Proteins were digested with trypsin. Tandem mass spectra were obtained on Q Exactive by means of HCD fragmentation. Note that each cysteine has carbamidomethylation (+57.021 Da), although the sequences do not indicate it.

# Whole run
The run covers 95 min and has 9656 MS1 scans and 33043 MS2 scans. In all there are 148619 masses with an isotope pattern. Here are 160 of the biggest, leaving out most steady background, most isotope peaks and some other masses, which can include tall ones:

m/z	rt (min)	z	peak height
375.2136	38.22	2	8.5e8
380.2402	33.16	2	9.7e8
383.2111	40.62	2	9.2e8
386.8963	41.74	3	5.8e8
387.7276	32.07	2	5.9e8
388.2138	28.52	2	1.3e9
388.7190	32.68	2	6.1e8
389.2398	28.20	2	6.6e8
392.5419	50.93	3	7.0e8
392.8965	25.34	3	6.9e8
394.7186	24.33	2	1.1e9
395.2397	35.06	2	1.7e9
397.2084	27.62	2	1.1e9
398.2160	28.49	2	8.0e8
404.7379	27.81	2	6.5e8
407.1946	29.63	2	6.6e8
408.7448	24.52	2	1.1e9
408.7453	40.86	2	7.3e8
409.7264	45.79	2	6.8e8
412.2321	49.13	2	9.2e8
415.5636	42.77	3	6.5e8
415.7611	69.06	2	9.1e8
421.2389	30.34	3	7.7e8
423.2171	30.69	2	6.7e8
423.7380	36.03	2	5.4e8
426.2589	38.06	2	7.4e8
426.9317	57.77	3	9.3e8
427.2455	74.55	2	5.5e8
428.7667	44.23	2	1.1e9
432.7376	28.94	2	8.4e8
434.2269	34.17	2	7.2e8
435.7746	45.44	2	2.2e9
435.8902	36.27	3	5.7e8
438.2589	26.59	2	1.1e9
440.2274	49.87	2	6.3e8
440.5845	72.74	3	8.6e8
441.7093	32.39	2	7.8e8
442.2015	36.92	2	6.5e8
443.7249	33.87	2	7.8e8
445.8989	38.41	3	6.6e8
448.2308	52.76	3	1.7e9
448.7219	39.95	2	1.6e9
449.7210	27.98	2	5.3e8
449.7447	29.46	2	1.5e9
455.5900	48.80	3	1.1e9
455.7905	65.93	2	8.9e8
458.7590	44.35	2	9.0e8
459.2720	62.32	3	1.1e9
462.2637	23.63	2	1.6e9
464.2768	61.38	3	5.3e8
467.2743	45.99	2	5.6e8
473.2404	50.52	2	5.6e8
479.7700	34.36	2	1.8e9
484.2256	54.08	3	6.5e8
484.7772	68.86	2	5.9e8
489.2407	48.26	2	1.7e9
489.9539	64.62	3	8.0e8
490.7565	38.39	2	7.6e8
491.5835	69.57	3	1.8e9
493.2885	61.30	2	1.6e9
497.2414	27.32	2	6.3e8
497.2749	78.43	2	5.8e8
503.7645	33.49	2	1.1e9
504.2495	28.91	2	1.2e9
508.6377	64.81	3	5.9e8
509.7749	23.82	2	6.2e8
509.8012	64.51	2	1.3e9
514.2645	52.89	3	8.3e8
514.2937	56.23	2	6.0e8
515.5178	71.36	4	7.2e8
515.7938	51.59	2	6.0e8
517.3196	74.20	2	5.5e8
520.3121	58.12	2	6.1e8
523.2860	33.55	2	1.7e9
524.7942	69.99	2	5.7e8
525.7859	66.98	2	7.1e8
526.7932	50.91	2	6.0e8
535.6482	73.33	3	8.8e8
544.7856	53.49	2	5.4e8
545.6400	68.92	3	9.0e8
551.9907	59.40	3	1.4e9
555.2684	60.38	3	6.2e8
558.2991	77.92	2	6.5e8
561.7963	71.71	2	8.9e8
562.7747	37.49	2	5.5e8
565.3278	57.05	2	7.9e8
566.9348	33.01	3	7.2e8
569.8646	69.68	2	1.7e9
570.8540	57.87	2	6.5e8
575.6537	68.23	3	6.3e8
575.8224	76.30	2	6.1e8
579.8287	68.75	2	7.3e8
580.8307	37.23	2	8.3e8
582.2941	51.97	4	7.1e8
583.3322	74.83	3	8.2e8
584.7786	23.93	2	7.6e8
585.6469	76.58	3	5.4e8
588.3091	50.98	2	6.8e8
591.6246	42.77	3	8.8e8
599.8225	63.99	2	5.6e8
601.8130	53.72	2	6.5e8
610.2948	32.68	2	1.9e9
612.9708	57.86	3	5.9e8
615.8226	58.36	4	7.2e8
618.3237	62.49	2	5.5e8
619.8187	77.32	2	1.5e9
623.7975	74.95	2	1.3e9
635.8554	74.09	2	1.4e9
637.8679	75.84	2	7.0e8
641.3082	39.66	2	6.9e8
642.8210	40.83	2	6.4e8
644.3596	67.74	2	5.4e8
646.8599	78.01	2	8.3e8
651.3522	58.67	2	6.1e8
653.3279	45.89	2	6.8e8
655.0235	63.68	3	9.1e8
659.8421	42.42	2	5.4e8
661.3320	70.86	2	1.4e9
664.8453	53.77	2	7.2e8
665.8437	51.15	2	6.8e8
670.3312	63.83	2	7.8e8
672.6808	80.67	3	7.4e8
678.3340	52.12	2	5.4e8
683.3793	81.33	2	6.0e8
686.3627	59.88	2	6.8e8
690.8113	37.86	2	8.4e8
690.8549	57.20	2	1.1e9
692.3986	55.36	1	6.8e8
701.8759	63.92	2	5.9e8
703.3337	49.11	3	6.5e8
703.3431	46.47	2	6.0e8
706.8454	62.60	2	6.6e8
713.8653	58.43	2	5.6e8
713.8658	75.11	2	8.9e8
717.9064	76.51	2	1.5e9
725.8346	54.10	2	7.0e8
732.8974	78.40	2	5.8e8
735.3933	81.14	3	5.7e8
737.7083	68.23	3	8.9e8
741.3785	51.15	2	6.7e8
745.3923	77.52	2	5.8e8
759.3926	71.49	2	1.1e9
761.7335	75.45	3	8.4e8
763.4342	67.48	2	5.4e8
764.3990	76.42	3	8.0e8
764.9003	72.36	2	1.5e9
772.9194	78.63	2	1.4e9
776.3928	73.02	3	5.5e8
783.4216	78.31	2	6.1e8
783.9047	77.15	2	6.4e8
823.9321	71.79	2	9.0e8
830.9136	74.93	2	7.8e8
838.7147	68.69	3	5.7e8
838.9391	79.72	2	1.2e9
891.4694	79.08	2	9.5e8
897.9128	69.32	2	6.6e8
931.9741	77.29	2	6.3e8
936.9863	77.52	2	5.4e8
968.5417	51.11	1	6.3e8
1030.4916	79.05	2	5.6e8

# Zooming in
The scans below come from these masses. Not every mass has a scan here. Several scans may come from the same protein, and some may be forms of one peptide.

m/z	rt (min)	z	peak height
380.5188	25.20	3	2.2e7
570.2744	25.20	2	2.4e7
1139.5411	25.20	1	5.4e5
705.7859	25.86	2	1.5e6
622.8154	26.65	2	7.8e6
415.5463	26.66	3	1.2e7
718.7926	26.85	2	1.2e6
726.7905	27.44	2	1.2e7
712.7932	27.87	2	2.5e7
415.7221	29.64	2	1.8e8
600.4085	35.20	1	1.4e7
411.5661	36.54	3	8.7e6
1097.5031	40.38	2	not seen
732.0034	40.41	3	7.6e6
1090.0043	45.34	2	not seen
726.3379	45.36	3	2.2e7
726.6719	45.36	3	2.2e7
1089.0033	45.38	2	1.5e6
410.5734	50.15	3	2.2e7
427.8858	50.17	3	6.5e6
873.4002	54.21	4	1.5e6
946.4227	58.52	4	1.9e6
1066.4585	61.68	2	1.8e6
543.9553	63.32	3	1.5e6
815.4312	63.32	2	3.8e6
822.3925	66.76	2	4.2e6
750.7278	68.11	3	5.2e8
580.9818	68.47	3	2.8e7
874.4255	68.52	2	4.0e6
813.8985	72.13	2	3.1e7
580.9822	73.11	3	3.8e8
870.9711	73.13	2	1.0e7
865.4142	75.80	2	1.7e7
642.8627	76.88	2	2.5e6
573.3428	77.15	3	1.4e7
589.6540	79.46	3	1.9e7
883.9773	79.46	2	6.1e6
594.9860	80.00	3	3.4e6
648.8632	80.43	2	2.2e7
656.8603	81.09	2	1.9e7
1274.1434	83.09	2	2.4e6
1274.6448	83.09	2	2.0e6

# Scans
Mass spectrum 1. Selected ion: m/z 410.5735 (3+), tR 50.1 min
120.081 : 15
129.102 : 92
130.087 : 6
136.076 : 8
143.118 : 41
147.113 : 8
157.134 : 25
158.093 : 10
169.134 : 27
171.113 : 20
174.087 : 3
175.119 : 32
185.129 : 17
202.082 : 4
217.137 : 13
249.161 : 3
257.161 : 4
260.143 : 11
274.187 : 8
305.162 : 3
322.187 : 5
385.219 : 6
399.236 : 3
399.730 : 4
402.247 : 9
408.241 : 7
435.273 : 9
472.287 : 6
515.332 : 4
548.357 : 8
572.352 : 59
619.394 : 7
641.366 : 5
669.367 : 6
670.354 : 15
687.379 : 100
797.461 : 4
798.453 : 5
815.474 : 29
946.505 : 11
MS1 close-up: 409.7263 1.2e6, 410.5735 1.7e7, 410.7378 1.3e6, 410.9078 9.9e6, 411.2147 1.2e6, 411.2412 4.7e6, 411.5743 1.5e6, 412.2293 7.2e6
Sequence: VALMKN(deam)GLQVR
Certainty: firm
Fragment matches:
ion	m/z
y6	687.379
y5	572.352
a2	143.118
y1	175.119
y7	815.474
int AL-CO	157.134
b2	171.113
int AL	185.129
y6-NH3	670.354
int MK	260.143
y1-NH3	158.093
y3	402.247
y2	274.187
y7++	408.241
y3-NH3	385.219
y7-NH3	798.453
y2-NH3	257.161
y7-NH3++	399.730
y4	515.332

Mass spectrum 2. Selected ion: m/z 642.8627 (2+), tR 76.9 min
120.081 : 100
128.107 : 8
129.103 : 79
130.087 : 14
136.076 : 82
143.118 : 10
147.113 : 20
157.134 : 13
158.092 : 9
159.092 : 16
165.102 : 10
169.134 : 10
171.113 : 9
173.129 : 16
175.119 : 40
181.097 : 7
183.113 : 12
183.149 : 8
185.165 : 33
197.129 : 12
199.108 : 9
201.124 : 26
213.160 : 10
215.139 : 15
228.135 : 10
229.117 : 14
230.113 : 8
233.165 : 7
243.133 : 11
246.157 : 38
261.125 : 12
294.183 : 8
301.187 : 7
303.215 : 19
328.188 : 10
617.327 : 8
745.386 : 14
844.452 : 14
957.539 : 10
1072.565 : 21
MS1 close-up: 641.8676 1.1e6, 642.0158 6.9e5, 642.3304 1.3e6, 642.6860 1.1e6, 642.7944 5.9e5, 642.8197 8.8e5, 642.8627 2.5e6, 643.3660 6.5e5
Sequence: IVDLVQE(me)LDAR
Certainty: fair
Other possibilities: IVDLVQELD(me)AR - speculative
These differ only in where the modification sits.
Fragment matches for the leading candidate:
ion	m/z
y1	175.119
y2	246.157
a2	185.165
y9	1072.565
y6	745.386
y7	844.452
b3	328.188
b2	213.160
y8	957.539
y1-NH3	158.092
y5	617.327

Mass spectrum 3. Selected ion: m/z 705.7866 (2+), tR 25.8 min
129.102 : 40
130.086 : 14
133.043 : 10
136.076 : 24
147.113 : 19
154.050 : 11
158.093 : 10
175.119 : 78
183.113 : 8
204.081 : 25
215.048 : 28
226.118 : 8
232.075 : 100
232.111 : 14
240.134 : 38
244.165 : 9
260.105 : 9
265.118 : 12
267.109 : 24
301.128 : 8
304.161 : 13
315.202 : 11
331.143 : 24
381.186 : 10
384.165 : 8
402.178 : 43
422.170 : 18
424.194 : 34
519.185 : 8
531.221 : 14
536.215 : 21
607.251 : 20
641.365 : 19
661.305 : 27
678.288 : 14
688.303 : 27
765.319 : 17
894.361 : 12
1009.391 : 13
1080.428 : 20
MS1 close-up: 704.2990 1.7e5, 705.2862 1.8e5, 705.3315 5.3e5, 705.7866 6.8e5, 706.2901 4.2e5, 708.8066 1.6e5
Sequence: ACVADESAANCDK
Certainty: firm
Fragment matches:
ion	m/z
b2	232.075
b4	402.178
y1-H2O	129.102
a2	204.081
b3	331.143
y4	536.215
y5	607.251
y10	1080.428
y1	147.113
y3	422.170
y7	765.319
int CV-CO	232.111
y6	678.288
y1-NH3	130.086
y9	1009.391
y8	894.361
Imm-C(cam)	133.043
int CV	260.105
y4-NH3	519.185

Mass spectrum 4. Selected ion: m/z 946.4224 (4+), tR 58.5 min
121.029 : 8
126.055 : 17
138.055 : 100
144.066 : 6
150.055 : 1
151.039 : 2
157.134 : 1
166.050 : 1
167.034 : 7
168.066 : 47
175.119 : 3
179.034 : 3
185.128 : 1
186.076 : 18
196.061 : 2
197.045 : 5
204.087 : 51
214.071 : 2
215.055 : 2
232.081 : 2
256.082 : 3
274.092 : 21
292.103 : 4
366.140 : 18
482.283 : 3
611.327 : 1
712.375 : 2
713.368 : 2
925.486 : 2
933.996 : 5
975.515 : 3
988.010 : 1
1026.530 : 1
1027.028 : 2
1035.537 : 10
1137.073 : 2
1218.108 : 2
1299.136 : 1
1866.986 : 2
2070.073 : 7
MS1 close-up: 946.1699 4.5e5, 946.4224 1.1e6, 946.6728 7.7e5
Sequence: AIINDWISN(HexNAc4Hex5NeuAc1)KTEGHIR via the M+2 peak
Certainty: good
Fragment matches:
ion	m/z
ox HexNAc fragment	138.055
ox HexNAc	204.087
ox HexNAc-2H2O	168.066
ox NeuAc-H2O	274.092
ox HexHexNAc	366.140
ox HexNAc-H2O	186.076
Y1++	1035.537
Y1	2070.073
ox HexNAc fragment	144.066
Y0++	933.996
ox NeuAc	292.103
y4	482.283
y1	175.119
y6	712.375
Y0	1866.986
b6	713.368
Y2++	1137.073
Y3++	1218.108
b2	185.128
Y4++	1299.136
a2	157.134
y5	611.327

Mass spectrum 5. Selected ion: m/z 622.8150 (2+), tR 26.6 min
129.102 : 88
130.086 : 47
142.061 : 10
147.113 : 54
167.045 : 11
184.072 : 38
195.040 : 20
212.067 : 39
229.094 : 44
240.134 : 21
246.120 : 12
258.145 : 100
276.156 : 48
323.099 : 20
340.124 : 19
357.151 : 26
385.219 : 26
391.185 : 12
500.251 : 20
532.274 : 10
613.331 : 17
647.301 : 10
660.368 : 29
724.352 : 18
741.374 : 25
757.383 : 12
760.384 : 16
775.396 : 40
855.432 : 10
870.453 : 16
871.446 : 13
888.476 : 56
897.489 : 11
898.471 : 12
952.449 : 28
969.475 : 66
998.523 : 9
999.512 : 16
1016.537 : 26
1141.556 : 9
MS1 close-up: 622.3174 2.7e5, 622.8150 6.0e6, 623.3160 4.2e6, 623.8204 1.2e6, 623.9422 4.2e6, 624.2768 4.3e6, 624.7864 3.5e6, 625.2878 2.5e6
Sequence: NNQIDRIDEK
Certainty: firm
Fragment matches:
ion	m/z
y2-H2O	258.145
y1-H2O	129.102
b8	969.475
y7	888.476
y1	147.113
y2	276.156
y1-NH3	130.086
b2	229.094
y6	775.396
b2-NH3	212.067
y5	660.368
b8-NH3	952.449
y8	1016.537
b3	357.151
int IDR	385.219
int DRID	500.251
b3-NH3	340.124
y8-NH3	999.512
y7-NH3	871.446
y3	391.185
y6-H2O	757.383
y8-H2O	998.523

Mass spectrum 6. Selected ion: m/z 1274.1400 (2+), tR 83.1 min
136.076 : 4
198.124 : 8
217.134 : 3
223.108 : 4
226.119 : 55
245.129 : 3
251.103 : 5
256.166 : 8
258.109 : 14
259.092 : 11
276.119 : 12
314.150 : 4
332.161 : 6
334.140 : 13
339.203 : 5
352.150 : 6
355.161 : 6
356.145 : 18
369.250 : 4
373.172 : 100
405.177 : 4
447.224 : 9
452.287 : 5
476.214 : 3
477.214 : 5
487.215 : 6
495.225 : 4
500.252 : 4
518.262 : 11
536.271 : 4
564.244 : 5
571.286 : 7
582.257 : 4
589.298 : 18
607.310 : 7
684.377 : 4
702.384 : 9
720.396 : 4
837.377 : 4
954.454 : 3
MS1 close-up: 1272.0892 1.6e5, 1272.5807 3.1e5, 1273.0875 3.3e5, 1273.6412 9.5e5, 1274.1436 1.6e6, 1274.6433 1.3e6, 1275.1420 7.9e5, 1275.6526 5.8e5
Sequence: SYTIAALLSPFSYSTTAVVSNPQE via the M+1 peak
Certainty: good
Fragment matches:
ion	m/z
y3	373.172
int PQ	226.119
b6-H2O	589.298
y3-NH3	356.145
y2-H2O	258.109
b3-H2O	334.140
y2	276.119
y2-NH3	259.092
b5-H2O	518.262
b7-H2O	702.384
b4-H2O	447.224
int PQ-CO	198.124
int IAA	256.166
b6	607.310
y4	487.215
b3	352.150
int SPF	332.161
y3-H2O	355.161
b2	251.103
b7	720.396
int IAAL	369.250
int SPF-H2O	314.150
b5	536.271
Imm-Y	136.076
int PFSYS	582.257
a2	223.108
int PFSY	495.225
int PF-CO	217.134
int PF	245.129

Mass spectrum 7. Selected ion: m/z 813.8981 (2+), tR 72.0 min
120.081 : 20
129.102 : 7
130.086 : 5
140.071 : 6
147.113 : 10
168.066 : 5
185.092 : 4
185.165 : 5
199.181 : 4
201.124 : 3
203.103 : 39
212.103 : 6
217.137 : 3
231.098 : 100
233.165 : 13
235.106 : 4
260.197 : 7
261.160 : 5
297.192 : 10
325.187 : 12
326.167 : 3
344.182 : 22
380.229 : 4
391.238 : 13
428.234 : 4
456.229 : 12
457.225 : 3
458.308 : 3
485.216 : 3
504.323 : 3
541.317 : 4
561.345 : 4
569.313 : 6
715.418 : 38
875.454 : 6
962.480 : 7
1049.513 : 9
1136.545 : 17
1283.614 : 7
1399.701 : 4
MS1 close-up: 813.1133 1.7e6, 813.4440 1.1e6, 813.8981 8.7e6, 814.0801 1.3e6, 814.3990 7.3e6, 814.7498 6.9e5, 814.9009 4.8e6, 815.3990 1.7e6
Sequence: TELFSSSCPGGIMLK
Certainty: firm
Fragment matches:
ion	m/z
b2	231.098
a2	203.103
y7	715.418
b3	344.182
Imm-F	120.081
y11	1136.545
int LF-CO	233.165
y3	391.238
int PGGI	325.187
int PGGIM	456.229
y1	147.113
y10	1049.513
y9	962.480
y12	1283.614
y1-H2O	129.102
y2	260.197
y8	875.454
int PGGIML	569.313
int PGG	212.103
int LF	261.160
y1-NH3	130.086
y5	561.345
int FS	235.106
y4	504.323

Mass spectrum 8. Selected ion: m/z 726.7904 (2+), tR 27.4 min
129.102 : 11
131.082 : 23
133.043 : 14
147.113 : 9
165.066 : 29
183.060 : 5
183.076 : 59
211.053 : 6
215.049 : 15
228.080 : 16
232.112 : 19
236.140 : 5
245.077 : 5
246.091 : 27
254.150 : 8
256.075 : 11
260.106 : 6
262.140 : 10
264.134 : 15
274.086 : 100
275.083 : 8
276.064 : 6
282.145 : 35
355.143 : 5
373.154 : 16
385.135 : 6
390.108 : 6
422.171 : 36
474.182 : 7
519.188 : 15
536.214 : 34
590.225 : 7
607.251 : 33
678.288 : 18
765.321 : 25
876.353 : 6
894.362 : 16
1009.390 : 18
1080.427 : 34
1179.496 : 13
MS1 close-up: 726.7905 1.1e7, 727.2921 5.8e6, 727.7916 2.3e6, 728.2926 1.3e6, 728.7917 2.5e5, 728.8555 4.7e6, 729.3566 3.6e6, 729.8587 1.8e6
Against scan 3, this peptide measures about 42.01 Da heavier. Shared peaks include scan 3's y3, y4, y5, y6, y7, y8, y9 and y10. Moved by the same mass: that scan's b2 to 274.086, b3 to 373.154.
Sequence: (ac)-ACVADESAANCDK
Certainty: good
Fragment matches:
ion	m/z
b2	274.086
y3	422.171
y10	1080.427
y4	536.214
y5	607.251
a2	246.091
y7	765.321
int CV-CO	232.112
y9	1009.390
y6	678.288
y8	894.362
b3	373.154
y4-NH3	519.188
Imm-C(cam)	133.043
y11	1179.496
b2-H2O	256.075
y1-H2O	129.102
y2	262.140
y1	147.113
int NC	275.083
y5-NH3	590.225
int CV	260.106
y8-H2O	876.353
int NCD	390.108
int CD	276.064
b3-H2O	355.143
int DE	245.077

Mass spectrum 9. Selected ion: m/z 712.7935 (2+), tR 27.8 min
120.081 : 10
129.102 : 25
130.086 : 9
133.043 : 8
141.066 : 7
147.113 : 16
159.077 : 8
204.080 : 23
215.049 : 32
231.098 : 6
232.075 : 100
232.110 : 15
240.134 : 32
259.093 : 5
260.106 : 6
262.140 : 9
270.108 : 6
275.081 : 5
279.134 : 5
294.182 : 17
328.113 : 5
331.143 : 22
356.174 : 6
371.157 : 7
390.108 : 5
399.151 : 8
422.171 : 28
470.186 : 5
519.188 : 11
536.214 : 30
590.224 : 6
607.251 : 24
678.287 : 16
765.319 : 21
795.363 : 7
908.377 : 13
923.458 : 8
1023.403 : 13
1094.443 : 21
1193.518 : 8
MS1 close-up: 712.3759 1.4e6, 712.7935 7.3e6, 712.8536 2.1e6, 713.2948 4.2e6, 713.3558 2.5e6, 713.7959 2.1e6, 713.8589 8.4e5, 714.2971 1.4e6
Against scan 3, this peptide measures about 14.01 Da heavier. Recurring here: that scan's b2, b3, y1, y3, y4, y5, y6 and y7. Moved by the same mass: that scan's y8 to 908.377, y9 to 1023.403, y10 to 1094.443.
Sequence: ACVADE(me)SAANCDK
Certainty: good
Fragment matches:
ion	m/z
b2	232.075
y4	536.214
y3	422.171
y1-H2O	129.102
y5	607.251
a2	204.080
b3	331.143
y7	765.319
y10	1094.443
y6	678.287
y1	147.113
int CV-CO	232.110
y9	1023.403
y8	908.377
y4-NH3	519.188
y1-NH3	130.086
y2	262.140
y11	1193.518
Imm-C(cam)	133.043
int SA	159.077
int SA-H2O	141.066
int E(me)S	231.098
y5-NH3	590.224
int CV	260.106
int NC	275.081
int NCD	390.108
int DE(me)	259.093

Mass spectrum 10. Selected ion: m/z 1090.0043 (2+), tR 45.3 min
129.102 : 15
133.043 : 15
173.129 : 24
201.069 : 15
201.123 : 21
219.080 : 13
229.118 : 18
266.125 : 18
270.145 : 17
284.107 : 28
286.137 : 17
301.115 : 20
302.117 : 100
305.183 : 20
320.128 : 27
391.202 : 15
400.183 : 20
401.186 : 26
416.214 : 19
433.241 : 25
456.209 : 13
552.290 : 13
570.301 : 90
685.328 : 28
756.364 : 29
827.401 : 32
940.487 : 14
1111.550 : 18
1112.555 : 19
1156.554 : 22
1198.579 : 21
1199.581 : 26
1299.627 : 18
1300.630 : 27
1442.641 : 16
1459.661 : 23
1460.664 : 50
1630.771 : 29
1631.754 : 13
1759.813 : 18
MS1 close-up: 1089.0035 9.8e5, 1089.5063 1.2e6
Sequence: MSTVEGICTSGNLAADHQGTK via the M+2 peak
Certainty: firm
Fragment matches:
ion	m/z
b3-H2O	302.117
y5	570.301
y14 iso1	1460.664
y8	827.401
y7	756.364
y6	685.328
b3	320.128
y13 iso1	1300.630
b4-H2O	401.186
y12 iso1	1199.581
y4	433.241
int TV-CO	173.129
y14	1459.661
int TV	201.123
y12	1198.579
y3	305.183
y11 iso1	1112.555
y4-NH3	416.214
y13	1299.627
int HQ	266.125
y11	1111.550
int VE	229.118
int VEG	286.137
y14-NH3	1442.641
y1-H2O	129.102
b2-H2O	201.069
Imm-C(cam)	133.043
y9	940.487
y5-H2O	552.290
b2	219.080

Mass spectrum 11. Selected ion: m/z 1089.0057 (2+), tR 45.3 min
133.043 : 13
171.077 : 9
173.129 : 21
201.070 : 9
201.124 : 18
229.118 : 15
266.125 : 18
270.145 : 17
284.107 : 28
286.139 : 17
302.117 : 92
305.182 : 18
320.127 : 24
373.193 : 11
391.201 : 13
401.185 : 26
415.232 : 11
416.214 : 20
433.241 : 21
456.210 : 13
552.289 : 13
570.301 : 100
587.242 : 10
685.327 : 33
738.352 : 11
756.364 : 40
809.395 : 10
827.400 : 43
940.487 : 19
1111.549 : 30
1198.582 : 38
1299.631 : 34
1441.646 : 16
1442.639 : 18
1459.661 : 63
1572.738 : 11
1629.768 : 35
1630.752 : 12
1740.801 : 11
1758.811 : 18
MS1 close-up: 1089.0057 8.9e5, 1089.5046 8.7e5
Sequence: MSTVEGICTSGNLAADHQGTK
Certainty: firm
Fragment matches:
ion	m/z
y5	570.301
b3-H2O	302.117
y14	1459.661
y8	827.400
y7	756.364
y12	1198.582
y16	1629.768
y13	1299.631
y6	685.327
y11	1111.549
b4-H2O	401.185
b3	320.127
y4	433.241
int TV-CO	173.129
y4-NH3	416.214
y9	940.487
int TV	201.124
y3	305.182
y14-NH3	1442.639
y17	1758.811
int HQ	266.125
int VEG	286.139
y14-H2O	1441.646
int VE	229.118
y5-H2O	552.289
Imm-C(cam)	133.043
y4-H2O	415.232
y15	1572.738
y7-H2O	738.352
y17-H2O	1740.801
y8-H2O	809.395
b2-H2O	201.070

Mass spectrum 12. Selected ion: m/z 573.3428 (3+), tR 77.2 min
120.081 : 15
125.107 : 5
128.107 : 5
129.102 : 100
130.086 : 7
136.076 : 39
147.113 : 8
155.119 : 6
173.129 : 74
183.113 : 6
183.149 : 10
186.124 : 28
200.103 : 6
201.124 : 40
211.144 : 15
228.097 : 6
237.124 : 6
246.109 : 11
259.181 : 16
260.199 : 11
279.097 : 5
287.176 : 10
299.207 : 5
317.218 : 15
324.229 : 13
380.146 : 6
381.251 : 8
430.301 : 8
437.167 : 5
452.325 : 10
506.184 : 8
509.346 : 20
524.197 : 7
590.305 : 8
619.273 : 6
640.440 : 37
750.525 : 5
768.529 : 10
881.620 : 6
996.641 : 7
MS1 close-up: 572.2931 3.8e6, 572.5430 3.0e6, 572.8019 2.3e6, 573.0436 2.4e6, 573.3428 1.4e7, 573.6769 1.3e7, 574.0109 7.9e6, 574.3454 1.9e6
Sequence: LSISGTYDLKPLLGKL
Certainty: firm
Fragment matches:
ion	m/z
a2	173.129
b2	201.124
Imm-Y	136.076
y6	640.440
int GK	186.124
int PLLGK	509.346
int PL	211.144
y3	317.218
int PLL	324.229
y2	260.199
int SGT	246.109
y7	768.529
int PL-CO	183.149
int LKPL	452.325
y4	430.301
int PLLG	381.251
y9	996.641
int TYD	380.146
int SGT-H2O	228.097
y8	881.620
b2-H2O	183.113
int YD	279.097
y3-H2O	299.207
int GTYD	437.167

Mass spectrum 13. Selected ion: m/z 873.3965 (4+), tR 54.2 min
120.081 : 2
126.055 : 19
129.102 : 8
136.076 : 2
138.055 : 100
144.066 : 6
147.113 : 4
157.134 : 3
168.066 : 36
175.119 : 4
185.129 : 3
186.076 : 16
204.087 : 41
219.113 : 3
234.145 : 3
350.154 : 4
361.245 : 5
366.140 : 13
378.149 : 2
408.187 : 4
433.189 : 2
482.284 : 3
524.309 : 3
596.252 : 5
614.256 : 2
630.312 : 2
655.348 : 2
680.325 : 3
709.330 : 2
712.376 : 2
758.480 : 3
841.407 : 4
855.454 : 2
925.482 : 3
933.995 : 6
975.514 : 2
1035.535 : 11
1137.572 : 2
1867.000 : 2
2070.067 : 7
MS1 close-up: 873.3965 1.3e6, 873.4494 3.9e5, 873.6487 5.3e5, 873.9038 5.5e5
Sequence: AIINDWISN(HexNAc4Hex5)KTEGHIR via the M+1 peak
Certainty: good
Fragment matches:
ion	m/z
ox HexNAc fragment	138.055
ox HexNAc	204.087
ox HexNAc-2H2O	168.066
ox HexNAc-H2O	186.076
ox HexHexNAc	366.140
Y1++	1035.535
Y1	2070.067
Y0++	933.995
ox HexNAc fragment	144.066
y1	175.119
y4	482.284
a2	157.134
b2	185.129
y6	712.376
Y0	1867.000

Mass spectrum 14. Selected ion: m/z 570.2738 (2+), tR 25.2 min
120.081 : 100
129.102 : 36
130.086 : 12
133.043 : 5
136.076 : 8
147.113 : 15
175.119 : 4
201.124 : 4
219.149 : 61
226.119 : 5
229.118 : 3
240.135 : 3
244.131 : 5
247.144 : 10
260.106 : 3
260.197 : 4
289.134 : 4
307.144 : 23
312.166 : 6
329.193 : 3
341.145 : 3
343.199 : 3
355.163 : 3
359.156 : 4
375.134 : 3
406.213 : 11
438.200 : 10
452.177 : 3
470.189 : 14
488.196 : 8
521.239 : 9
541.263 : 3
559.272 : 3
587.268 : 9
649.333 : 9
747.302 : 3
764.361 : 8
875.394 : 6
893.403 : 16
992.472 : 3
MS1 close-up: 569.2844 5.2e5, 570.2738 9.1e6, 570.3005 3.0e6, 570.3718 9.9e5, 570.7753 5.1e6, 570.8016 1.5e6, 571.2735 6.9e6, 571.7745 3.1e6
Sequence: FVEDKDVCK
Certainty: firm
Fragment matches:
ion	m/z
Imm-F	120.081
a2	219.149
y1-H2O	129.102
y2	307.144
y7	893.403
y1	147.113
y1-NH3	130.086
y3	406.213
y7-H2O++	438.200
b2	247.144
y4	521.239
y5	649.333
y6	764.361
int EDKD	488.196
y7-H2O	875.394
int DK	244.131
Imm-C(cam)	133.043
y2-H2O	289.134
int VE-CO	201.124
b6-NH3++	359.156
int VC	260.106
int KDV	343.199
int DVC	375.134
int VE	229.118
y8	992.472

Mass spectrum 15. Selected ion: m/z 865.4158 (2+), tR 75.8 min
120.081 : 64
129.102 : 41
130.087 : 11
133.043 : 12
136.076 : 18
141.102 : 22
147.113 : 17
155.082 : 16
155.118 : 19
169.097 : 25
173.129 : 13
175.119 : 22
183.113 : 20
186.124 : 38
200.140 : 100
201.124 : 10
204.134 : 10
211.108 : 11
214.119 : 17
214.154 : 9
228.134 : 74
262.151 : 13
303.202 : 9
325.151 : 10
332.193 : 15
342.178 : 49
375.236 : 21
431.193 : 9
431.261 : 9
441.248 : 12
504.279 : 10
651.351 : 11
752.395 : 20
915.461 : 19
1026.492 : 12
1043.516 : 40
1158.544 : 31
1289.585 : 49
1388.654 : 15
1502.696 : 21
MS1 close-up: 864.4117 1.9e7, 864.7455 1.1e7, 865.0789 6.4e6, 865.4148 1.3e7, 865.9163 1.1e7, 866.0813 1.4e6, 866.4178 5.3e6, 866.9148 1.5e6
Sequence: NINVMDQYTFELSR
Certainty: firm
Fragment matches:
ion	m/z
a2	200.140
b2	228.134
Imm-F	120.081
y10	1289.585
b3	342.178
y8	1043.516
int NV-CO	186.124
y9	1158.544
y1	175.119
y3	375.236
y12	1502.696
y6	752.395
int LS-H2O	183.113
y7	915.461
Imm-Y	136.076
int NV	214.119
y11	1388.654
y2	262.151
int LS-CO	173.129
y8-NH3	1026.492
b4	441.248
b2-NH3	211.108
y5	651.351
y4	504.279
b3-NH3	325.151
int LS	201.124

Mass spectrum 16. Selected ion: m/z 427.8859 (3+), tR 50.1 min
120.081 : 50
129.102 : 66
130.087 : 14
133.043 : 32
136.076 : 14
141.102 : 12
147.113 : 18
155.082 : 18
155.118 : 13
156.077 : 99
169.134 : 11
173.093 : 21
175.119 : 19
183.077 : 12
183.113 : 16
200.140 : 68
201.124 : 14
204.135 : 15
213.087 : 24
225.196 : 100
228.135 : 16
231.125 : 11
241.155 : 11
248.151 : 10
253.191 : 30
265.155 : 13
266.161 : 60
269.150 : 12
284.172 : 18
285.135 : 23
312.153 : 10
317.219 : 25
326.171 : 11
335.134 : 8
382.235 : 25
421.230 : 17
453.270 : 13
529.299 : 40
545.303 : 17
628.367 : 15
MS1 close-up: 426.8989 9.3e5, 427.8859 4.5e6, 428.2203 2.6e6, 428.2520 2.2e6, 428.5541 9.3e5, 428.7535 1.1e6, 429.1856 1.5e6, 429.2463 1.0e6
Sequence: (+26)-LLEACTFHKH
Certainty: good
Fragment matches:
ion	m/z
a2	225.196
y1	156.077
y2-H2O	266.161
Imm-F	120.081
Imm-C(cam)	133.043
b2	253.191
b3	382.235
y2	284.172
y3	421.230
b4	453.270
y5-H2O++	326.171

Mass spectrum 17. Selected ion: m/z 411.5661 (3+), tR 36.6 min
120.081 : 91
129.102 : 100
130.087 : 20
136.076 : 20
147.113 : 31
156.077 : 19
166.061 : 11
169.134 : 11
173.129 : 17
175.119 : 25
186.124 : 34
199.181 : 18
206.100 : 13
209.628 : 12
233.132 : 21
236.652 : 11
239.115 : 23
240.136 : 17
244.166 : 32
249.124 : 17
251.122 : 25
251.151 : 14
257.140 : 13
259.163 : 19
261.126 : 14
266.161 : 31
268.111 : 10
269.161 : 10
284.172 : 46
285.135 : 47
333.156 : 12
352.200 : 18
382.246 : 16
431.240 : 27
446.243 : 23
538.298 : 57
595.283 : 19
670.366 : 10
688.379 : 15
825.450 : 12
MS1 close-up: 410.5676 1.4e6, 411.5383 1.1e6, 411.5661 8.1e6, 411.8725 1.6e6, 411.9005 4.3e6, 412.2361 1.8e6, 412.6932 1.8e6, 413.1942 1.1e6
Sequence: GKM(ox)LVGTVFHK
Certainty: firm
Fragment matches:
ion	m/z
y1-H2O	129.102
Imm-F	120.081
y2	284.172
b2	186.124
y1	147.113
y2-H2O	266.161
y3	431.240
b4	446.243
y1-NH3	130.087
b4-CH4SO	382.246
y6	688.379
b3	333.156
b3-CH4SO	269.161
y6-H2O	670.366

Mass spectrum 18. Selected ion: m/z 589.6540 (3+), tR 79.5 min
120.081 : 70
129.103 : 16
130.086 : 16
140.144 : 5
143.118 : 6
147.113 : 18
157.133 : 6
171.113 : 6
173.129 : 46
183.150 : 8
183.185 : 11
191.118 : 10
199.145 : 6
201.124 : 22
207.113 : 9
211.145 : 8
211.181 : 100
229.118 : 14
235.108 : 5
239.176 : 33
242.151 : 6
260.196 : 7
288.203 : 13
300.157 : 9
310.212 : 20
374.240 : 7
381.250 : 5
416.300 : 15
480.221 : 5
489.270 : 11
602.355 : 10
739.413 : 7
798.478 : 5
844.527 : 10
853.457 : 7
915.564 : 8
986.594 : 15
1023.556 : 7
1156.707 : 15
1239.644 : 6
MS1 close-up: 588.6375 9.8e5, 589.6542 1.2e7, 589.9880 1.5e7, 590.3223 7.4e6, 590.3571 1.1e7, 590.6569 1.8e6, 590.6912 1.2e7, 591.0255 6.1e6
Sequence: (+26)-VLAAFSEGLNHLDNLK
Certainty: good
Fragment matches:
ion	m/z
a2	211.181
Imm-F	120.081
b2	239.176
int LD-CO	201.124
b3	310.212
y1	147.113
y1-NH3	130.086
y1-H2O	129.103
int LD	229.118
y4	489.270
y5	602.355
int EGL	300.157
int FS-CO	207.113
y6	739.413
y7	853.457
y2	260.196
y9	1023.556
y3	374.240
y11	1239.644
int GL-CO	143.118
int GL	171.113
int NHLD	480.221
b4	381.250
int FS	235.108

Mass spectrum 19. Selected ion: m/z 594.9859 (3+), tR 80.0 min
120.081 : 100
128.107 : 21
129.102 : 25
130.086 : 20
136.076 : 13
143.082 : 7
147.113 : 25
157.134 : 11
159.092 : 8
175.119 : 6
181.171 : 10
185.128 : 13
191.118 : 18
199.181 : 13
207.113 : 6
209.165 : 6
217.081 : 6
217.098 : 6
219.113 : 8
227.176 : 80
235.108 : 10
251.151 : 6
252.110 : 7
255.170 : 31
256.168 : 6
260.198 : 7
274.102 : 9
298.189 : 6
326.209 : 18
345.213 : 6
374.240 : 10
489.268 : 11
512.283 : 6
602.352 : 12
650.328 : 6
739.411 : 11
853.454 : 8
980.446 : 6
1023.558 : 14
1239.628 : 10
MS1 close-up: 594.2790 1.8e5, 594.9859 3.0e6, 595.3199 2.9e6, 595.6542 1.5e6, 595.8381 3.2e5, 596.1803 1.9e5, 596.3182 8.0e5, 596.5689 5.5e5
Against scan 18, the neutral mass is about 16.00 Da heavier. Recurring here: that scan's y2, y3, y4, y5, y6, y7, y9 and y11. Moved by the same mass: scan 18's b2 to 255.170, b3 to 326.209.
Sequence: (ac)-VLAAFSEGLNHLDNLK
Certainty: good
Fragment matches:
ion	m/z
Imm-F	120.081
a2	227.176
b2	255.170
y1-H2O	129.102
y1	147.113
y1-NH3	130.086
int AF-CO	191.118
b3	326.209
y9	1023.558
int LA	185.128
y5	602.352
y4	489.268
y6	739.411
int LA-CO	157.134
int FS	235.108
y11	1239.628
y3	374.240
int SEG	274.102
int AF	219.113
y7	853.454
int AA	143.082
y2	260.198
int NH	252.110
int LAA	256.168
int HL	251.151
int SE	217.081
int FS-CO	207.113
int FS-H2O	217.098
y9++	512.283

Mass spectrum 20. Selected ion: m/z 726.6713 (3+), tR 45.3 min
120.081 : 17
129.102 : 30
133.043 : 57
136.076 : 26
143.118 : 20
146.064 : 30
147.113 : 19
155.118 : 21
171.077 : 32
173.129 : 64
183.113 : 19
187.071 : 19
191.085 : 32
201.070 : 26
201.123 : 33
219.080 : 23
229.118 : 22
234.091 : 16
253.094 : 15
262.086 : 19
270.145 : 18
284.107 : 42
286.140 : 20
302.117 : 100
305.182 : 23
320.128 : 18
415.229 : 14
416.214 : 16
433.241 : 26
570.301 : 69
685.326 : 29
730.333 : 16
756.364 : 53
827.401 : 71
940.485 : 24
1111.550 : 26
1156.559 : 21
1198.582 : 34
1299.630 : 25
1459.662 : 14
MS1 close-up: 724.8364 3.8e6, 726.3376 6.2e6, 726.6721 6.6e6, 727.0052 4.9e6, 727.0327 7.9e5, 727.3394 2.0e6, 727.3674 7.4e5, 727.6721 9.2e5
Sequence: MSTVEGICTSGNLAADHQGTK via the M+1 peak
Certainty: firm
Fragment matches:
ion	m/z
b3-H2O	302.117
y8	827.401
y5	570.301
int TV-CO	173.129
Imm-C(cam)	133.043
y7	756.364
y12	1198.582
int TV	201.123
a2	191.085
y1-H2O	129.102
y6	685.326
y11	1111.550
b2-H2O	201.070
y4	433.241
y13	1299.630
y9	940.485
b2	219.080
y3	305.182
int VE	229.118
int VEG	286.140
int TV-H2O	183.113
y1	147.113
int EG	187.071
int CT	262.086
b3	320.128
y4-NH3	416.214
y14++	730.333
int CT-CO	234.091
int DH	253.094
y14	1459.662
y4-H2O	415.229

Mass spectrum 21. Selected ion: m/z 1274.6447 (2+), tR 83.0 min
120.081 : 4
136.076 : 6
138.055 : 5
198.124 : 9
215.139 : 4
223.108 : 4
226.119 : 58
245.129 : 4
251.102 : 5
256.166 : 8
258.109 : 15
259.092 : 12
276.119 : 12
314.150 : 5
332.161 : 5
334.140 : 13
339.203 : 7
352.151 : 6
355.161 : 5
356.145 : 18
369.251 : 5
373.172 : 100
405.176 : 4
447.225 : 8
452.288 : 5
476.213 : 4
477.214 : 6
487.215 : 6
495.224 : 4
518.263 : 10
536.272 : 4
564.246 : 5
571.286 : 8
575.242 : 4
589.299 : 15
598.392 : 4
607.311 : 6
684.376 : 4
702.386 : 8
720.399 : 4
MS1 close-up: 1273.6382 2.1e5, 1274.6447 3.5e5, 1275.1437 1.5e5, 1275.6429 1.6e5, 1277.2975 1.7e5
Sequence: SYTIAALLSPFSYSTTAVVSNPQE via the M+2 peak
Certainty: good
Fragment matches:
ion	m/z
y3	373.172
int PQ	226.119
y3-NH3	356.145
b6-H2O	589.299
y2-H2O	258.109
b3-H2O	334.140
y2	276.119
y2-NH3	259.092
b5-H2O	518.263
int PQ-CO	198.124
b7-H2O	702.386
b4-H2O	447.225
int IAA	256.166
b3	352.151
b6	607.311
Imm-Y	136.076
y4	487.215
int SPF-H2O	314.150
int SPF	332.161
b2	251.102
y3-H2O	355.161
int IAAL	369.251
Imm-F	120.081
int PF	245.129
int TI	215.139
b7	720.399
a2	223.108
int PFSY	495.224
b5	536.272

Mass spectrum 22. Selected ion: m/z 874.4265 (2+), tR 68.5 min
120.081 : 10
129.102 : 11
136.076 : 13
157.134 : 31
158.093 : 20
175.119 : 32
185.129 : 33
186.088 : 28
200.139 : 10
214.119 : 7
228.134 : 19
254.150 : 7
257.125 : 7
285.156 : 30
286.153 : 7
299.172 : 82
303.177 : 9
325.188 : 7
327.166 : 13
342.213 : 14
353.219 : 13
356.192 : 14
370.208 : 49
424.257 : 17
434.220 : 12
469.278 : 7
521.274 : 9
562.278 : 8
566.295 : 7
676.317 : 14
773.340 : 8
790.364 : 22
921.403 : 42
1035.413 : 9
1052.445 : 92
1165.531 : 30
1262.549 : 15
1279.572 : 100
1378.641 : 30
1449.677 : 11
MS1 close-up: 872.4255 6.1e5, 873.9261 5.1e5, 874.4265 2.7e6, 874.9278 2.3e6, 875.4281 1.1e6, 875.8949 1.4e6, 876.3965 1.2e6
Sequence: ALNAVNIMMNNQMQR
Certainty: firm
Fragment matches:
ion	m/z
y10	1279.572
y8	1052.445
b3	299.172
b4	370.208
y7	921.403
b2	185.129
y1	175.119
a2	157.134
y9	1165.531
y11	1378.641
int NAV	285.156
int NA	186.088
y6	790.364
y1-NH3	158.093
int LN	228.134
y10-NH3	1262.549
y5	676.317
a4	342.213
y3	434.220
y12	1449.677
int LN-CO	200.139
y2	303.177
y8-NH3	1035.413
y4	562.278
y6-NH3	773.340
b5	469.278
y2-NH3	286.153
int VN	214.119
b6-NH3	566.295

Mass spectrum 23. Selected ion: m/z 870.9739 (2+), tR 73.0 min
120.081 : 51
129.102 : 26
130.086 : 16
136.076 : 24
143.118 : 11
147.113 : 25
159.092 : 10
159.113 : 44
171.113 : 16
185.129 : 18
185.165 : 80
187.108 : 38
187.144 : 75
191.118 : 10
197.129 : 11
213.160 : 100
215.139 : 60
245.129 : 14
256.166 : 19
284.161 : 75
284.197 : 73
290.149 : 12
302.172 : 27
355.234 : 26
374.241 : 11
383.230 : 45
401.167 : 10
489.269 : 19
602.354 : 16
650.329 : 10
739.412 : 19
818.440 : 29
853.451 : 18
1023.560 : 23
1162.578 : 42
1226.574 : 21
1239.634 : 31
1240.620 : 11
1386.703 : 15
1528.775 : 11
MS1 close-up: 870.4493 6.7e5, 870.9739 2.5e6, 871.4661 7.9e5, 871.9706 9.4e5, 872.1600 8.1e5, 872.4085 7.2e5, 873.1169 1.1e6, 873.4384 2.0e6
Against scan 18, this peptide measures about 26.01 Da lighter. The peaks in common include scan 18's y1, y3, y4, y5, y6, y7, y9 and y11. Shifted by that mass: that scan's b3 to 284.197, b4 to 355.234.
Sequence: VLAAFSEGLNHLDNLK
Certainty: good
Fragment matches:
ion	m/z
b2	213.160
a2	185.165
b3	284.197
Imm-F	120.081
y11	1239.634
b4	355.234
y1-H2O	129.102
y1	147.113
y9	1023.560
y4	489.269
int LAA	256.166
y6	739.412
int LA	185.129
y7	853.451
y1-NH3	130.086
int GL	171.113
y5	602.354
y12	1386.703
int AAF	290.149
y3	374.241
int GL-CO	143.118
y14	1528.775

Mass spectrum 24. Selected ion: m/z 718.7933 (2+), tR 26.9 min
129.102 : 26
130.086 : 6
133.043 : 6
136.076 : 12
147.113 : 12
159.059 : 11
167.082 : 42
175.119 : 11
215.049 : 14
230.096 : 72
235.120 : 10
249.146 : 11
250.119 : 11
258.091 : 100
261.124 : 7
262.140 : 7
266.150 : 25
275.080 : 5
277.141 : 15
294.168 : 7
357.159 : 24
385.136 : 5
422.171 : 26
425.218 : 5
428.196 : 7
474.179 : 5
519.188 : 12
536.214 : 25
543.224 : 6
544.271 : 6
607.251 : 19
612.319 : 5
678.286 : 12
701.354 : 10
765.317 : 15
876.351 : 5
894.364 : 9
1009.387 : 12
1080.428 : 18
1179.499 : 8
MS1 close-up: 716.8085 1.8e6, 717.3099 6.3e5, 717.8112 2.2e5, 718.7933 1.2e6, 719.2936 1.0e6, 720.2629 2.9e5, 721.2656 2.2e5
Against scan 3, this peptide measures about 26.01 Da heavier. The peaks in common include that scan's y3, y4, y5, y6, y7, y8, y9 and y10. Moved by the same mass: scan 3's b2 to 258.091, b3 to 357.159, b4 to 428.196.
Sequence: (+26)-ACVADESAANCDK
Certainty: good
Fragment matches:
ion	m/z
b2	258.091
a2	230.096
y3	422.171
y1-H2O	129.102
y4	536.214
b3	357.159
y5	607.251
y10	1080.428
y7	765.317
y4-NH3	519.188
y9	1009.387
y6	678.286
y1	147.113
y8	894.364
y11	1179.499
y2	262.140
b4	428.196
Imm-C(cam)	133.043
b5	543.224
y1-NH3	130.086
int NC	275.080
y8-H2O	876.351

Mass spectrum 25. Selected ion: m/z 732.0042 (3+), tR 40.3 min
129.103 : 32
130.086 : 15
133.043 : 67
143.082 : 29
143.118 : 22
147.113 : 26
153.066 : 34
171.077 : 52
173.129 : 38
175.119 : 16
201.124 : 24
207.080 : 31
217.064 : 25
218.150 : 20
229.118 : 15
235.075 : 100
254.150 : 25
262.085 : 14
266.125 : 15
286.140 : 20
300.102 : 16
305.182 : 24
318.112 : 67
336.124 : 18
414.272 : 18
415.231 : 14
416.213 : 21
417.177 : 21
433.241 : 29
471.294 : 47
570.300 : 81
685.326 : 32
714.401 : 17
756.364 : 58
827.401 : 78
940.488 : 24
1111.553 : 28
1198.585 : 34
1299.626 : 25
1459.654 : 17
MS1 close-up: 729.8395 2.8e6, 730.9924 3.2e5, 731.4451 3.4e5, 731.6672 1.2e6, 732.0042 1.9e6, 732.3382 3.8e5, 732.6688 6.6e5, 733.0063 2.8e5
Sequence: M(ox)STVEGICTSGNLAADHQGTK via the M+1 peak
Certainty: firm
Fragment matches:
ion	m/z
b2	235.075
y5	570.300
y8	827.401
Imm-C(cam)	133.043
b3-H2O	318.112
y7	756.364
b2-CH4SO	171.077
int TV-CO	173.129
y12	1198.585
y6	685.326
y1-H2O	129.103
a2	207.080
y4	433.241
int AA	143.082
y11	1111.553
y1	147.113
y13	1299.626
b2-H2O	217.064
y3	305.182
y9	940.488
int TV	201.124
b4-H2O	417.177
y4-NH3	416.213
int VEG	286.140
b3	336.124
y14	1459.654
int VE	229.118
int HQ	266.125
y1-NH3	130.086
int CT	262.085
y4-H2O	415.231

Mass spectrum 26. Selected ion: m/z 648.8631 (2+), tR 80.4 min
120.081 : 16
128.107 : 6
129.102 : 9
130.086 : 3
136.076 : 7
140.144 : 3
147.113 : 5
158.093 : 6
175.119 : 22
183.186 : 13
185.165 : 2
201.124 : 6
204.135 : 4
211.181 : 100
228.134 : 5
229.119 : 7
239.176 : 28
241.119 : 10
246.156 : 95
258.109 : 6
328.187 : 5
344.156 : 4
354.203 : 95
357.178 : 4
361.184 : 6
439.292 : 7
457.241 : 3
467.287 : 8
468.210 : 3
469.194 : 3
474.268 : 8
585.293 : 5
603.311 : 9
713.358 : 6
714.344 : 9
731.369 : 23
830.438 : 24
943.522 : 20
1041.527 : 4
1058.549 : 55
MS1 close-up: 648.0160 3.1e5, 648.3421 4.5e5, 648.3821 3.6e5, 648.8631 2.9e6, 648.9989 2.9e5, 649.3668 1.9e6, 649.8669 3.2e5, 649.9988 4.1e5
Sequence: (+26)-IVDLVQELDAR
Certainty: good
Fragment matches:
ion	m/z
a2	211.181
b3	354.203
y2	246.156
y9	1058.549
b2	239.176
y7	830.438
y6	731.369
y1	175.119
y8	943.522
y6-NH3	714.344
y5	603.311
y4	474.268
b4	467.287
int DL	229.119
a4	439.292
int DL-CO	201.124
y6-H2O	713.358
y1-NH3	158.093
y3	361.184
int QE	258.109
int VQ	228.134
int VDL	328.187
int VQE	357.178
y9-NH3	1041.527
y3-NH3	344.156
y4-NH3	457.241

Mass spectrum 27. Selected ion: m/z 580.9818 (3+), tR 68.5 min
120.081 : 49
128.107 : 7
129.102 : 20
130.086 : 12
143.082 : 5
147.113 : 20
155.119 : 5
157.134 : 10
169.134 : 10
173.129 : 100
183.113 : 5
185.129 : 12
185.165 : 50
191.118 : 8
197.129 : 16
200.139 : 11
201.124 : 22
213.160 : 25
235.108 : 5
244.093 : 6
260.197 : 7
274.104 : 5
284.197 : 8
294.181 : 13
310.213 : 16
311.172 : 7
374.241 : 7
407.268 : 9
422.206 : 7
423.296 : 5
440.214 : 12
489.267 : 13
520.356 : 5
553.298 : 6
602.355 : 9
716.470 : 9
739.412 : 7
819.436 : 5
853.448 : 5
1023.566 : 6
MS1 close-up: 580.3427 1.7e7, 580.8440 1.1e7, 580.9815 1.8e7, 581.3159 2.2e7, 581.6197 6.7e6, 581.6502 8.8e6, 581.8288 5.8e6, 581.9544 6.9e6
The same neutral mass as scan 23, in a different charge state, but 4 min earlier. The peaks in common include that scan's b3, y1, y3, y4, y5, y6, y7 and y9.
Sequence: VLAAFSEGLNHLDNLK
Certainty: firm
Fragment matches:
ion	m/z
a2	185.165
Imm-F	120.081
b2	213.160
y1	147.113
y1-H2O	129.102
y4	489.267
y1-NH3	130.086
y5	602.355
b3	284.197
y3	374.241
y2	260.197
y6	739.412
y9	1023.566
y7	853.448
int SEG	274.104

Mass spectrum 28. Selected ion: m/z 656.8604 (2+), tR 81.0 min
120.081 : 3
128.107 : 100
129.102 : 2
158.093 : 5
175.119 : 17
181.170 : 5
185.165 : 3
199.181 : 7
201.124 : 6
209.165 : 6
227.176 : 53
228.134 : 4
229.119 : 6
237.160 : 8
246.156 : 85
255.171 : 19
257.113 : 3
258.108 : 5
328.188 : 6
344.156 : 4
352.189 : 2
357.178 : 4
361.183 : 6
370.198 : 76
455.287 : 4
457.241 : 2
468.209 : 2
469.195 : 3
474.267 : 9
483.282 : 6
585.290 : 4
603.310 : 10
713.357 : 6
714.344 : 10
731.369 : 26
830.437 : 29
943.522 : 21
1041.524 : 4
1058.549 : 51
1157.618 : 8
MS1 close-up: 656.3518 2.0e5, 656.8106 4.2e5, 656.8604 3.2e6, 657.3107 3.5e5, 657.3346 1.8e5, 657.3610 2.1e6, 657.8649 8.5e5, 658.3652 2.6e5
Against scan 26, this peptide measures about 15.99 Da heavier. Shared peaks include that scan's y2, y3, y4, y5, y6, y7, y8 and y9. Moved by the same mass: that scan's b2 to 255.171, b3 to 370.198, b4 to 483.282.
Sequence: (ac)-IVDLVQELDAR
Certainty: fair
Fragment matches:
ion	m/z
a1	128.107
y2	246.156
b3	370.198
a2	227.176
y9	1058.549
y7	830.437
y6	731.369
y8	943.522
b2	255.171
y1	175.119
y6-NH3	714.344
y5	603.310
y4	474.267
y10	1157.618
b2-H2O	237.160
int DL	229.119
b4	483.282
int VDL	328.188
int DL-CO	201.124
y3	361.183
y6-H2O	713.357
y1-NH3	158.093
int QE	258.108
int VQ	228.134
int VQE	357.178
y3-NH3	344.156
y9-NH3	1041.524
a4	455.287
y4-NH3	457.241
b3-H2O	352.189

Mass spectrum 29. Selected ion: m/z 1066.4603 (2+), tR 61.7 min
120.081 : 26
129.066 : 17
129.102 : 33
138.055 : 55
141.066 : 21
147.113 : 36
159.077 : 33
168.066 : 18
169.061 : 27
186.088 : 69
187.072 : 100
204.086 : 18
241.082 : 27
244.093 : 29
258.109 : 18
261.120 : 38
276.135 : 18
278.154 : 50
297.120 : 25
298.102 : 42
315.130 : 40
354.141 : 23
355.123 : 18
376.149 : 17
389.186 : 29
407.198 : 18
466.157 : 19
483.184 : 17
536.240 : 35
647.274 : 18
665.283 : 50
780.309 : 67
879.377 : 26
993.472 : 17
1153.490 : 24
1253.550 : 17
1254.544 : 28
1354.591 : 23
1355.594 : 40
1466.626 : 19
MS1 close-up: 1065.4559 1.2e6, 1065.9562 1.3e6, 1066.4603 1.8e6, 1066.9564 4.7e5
Sequence: GEGQEFQTTCLVDEEEMK via the M+2 peak
Certainty: firm
Fragment matches:
ion	m/z
b2	187.072
int GQ	186.088
y6	780.309
y5	665.283
y2	278.154
y11 iso1	1355.594
int EGQ	315.130
y1	147.113
y4	536.240
a2	159.077
y1-H2O	129.102
y3-H2O	389.186
b3	244.093
y10 iso1	1254.544
b2-H2O	169.061
Imm-F	120.081
y7	879.377
int EGQ-H2O	297.120
b4-H2O	354.141
y11	1354.591
int QE	258.109
int FQ	276.135
y5-H2O	647.274
b4-NH3	355.123
y3	407.198
y10	1253.550
b5-H2O	483.184

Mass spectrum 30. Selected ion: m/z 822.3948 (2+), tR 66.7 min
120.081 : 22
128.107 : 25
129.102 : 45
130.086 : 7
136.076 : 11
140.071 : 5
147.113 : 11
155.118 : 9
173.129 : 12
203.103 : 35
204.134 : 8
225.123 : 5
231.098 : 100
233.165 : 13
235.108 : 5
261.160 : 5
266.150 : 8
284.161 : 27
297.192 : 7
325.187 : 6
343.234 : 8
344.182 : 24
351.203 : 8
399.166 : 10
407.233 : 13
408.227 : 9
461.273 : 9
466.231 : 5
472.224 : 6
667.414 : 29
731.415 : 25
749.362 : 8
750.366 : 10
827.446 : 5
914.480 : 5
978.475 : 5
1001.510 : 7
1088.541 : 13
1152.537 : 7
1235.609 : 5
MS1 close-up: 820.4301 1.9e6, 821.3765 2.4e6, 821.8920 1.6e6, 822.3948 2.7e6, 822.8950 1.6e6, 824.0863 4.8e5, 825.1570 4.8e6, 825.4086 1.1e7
Sequence: TELFSSSCPGGIM(ox)LK via the M+1 peak
Certainty: firm
Fragment matches:
ion	m/z
b2	231.098
y1-H2O	129.102
a2	203.103
y7-CH4SO	667.414
y7	731.415
b3	344.182
Imm-F	120.081
y11-CH4SO	1088.541
y3	407.233
int LF-CO	233.165
y1	147.113
y3-CH4SO	343.234
y11	1152.537
y10-CH4SO	1001.510
y1-NH3	130.086
int PGGIM(ox)	472.224
int PGGI	325.187
int LF	261.160
y9-CH4SO	914.480
int FS	235.108
y12-CH4SO	1235.609
y9	978.475
y8-CH4SO	827.446

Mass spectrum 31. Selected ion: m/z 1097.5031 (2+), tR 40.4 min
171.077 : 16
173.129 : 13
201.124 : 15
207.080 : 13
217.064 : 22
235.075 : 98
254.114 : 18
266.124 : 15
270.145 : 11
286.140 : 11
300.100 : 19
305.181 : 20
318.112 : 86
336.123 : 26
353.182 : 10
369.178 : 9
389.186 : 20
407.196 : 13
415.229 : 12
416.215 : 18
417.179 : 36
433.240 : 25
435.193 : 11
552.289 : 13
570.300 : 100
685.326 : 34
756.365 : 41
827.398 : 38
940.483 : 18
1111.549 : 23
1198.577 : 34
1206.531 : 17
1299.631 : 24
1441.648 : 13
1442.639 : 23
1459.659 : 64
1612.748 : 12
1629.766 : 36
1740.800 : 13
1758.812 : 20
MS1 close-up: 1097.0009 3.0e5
Sequence: M(ox)STVEGICTSGNLAADHQGTK via the M+1 peak
Certainty: firm
Fragment matches:
ion	m/z
y5	570.300
b2	235.075
b3-H2O	318.112
y14	1459.659
y7	756.365
y8	827.398
b4-H2O	417.179
y16	1629.766
y12	1198.577
y6	685.326
b3	336.123
y4	433.240
y13	1299.631
y11	1111.549
y14-NH3	1442.639
b2-H2O	217.064
y17	1758.812
y3	305.181
y9	940.483
y4-NH3	416.215
b2-CH4SO	171.077
int HQ	266.124
int TV	201.124
y5-H2O	552.289
y14-H2O	1441.648
int TV-CO	173.129
a2	207.080
a4	407.196
y17-H2O	1740.800
y4-H2O	415.229
y16-NH3	1612.748
b4	435.193
int VEG	286.140

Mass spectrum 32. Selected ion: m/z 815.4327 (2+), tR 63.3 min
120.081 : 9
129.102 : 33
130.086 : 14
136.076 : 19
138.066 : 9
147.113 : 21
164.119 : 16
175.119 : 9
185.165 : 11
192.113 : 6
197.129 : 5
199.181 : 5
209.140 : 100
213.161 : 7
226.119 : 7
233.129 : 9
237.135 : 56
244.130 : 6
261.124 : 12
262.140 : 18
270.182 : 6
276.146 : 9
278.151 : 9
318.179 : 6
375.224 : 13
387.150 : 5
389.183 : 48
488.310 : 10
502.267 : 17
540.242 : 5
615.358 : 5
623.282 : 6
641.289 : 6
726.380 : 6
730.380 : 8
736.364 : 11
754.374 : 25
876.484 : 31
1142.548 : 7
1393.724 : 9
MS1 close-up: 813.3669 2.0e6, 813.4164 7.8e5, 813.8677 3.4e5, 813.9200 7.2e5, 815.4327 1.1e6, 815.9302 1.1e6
Sequence: HVSTDTLPYQILDK
Certainty: firm
Fragment matches:
ion	m/z
a2	209.140
b2	237.135
int PYQ	389.183
y1-H2O	129.102
y7	876.484
b7	754.374
y1	147.113
Imm-Y	136.076
y2	262.140
int LPYQ	502.267
y1-NH3	130.086
y3	375.224
int PY	261.124
b7-H2O	736.364
y4	488.310
int PY-CO	233.129
y12	1393.724
int PYQILD	730.380
b10	1142.548
b6-H2O	623.282
b6	641.289
a7	726.380
y2-H2O	244.130
b5	540.242

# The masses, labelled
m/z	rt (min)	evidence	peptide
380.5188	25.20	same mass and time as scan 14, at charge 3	FVEDKDVCK
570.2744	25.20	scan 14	FVEDKDVCK
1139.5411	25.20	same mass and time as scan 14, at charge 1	FVEDKDVCK
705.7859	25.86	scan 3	ACVADESAANCDK
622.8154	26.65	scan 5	NNQIDRIDEK
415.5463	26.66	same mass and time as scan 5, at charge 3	NNQIDRIDEK
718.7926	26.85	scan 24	(+26)-ACVADESAANCDK
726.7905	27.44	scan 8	(ac)-ACVADESAANCDK
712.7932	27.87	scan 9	ACVADE(me)SAANCDK
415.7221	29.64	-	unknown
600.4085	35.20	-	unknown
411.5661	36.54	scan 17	GKM(ox)LVGTVFHK
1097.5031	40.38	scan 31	M(ox)STVEGICTSGNLAADHQGTK via the M+1 peak
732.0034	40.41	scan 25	M(ox)STVEGICTSGNLAADHQGTK via the M+1 peak
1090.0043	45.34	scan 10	MSTVEGICTSGNLAADHQGTK via the M+2 peak
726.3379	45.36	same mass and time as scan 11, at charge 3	MSTVEGICTSGNLAADHQGTK
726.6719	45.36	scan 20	MSTVEGICTSGNLAADHQGTK via the M+1 peak
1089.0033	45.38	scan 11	MSTVEGICTSGNLAADHQGTK
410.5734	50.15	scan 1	VALMKN(deam)GLQVR
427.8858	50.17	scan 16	(+26)-LLEACTFHKH
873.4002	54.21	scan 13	AIINDWISN(HexNAc4Hex5)KTEGHIR via the M+1 peak
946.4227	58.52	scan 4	AIINDWISN(HexNAc4Hex5NeuAc1)KTEGHIR via the M+2 peak
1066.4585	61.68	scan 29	GEGQEFQTTCLVDEEEMK via the M+2 peak
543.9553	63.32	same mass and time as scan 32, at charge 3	HVSTDTLPYQILDK
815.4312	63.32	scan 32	HVSTDTLPYQILDK
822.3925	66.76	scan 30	TELFSSSCPGGIM(ox)LK via the M+1 peak
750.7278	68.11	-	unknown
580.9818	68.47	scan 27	VLAAFSEGLNHLDNLK
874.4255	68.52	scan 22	ALNAVNIMMNNQMQR
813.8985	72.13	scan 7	TELFSSSCPGGIMLK
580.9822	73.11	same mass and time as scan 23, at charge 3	VLAAFSEGLNHLDNLK
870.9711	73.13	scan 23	VLAAFSEGLNHLDNLK
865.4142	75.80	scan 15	NINVMDQYTFELSR
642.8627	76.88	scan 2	IVDLVQE(me)LDAR (site uncertain)
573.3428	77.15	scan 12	LSISGTYDLKPLLGKL
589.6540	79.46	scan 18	(+26)-VLAAFSEGLNHLDNLK
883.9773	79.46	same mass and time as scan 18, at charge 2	(+26)-VLAAFSEGLNHLDNLK
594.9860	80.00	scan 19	(ac)-VLAAFSEGLNHLDNLK
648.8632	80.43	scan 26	(+26)-IVDLVQELDAR
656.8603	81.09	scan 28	(ac)-IVDLVQELDAR (uncertain)
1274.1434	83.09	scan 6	SYTIAALLSPFSYSTTAVVSNPQE via the M+1 peak
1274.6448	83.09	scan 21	SYTIAALLSPFSYSTTAVVSNPQE via the M+2 peak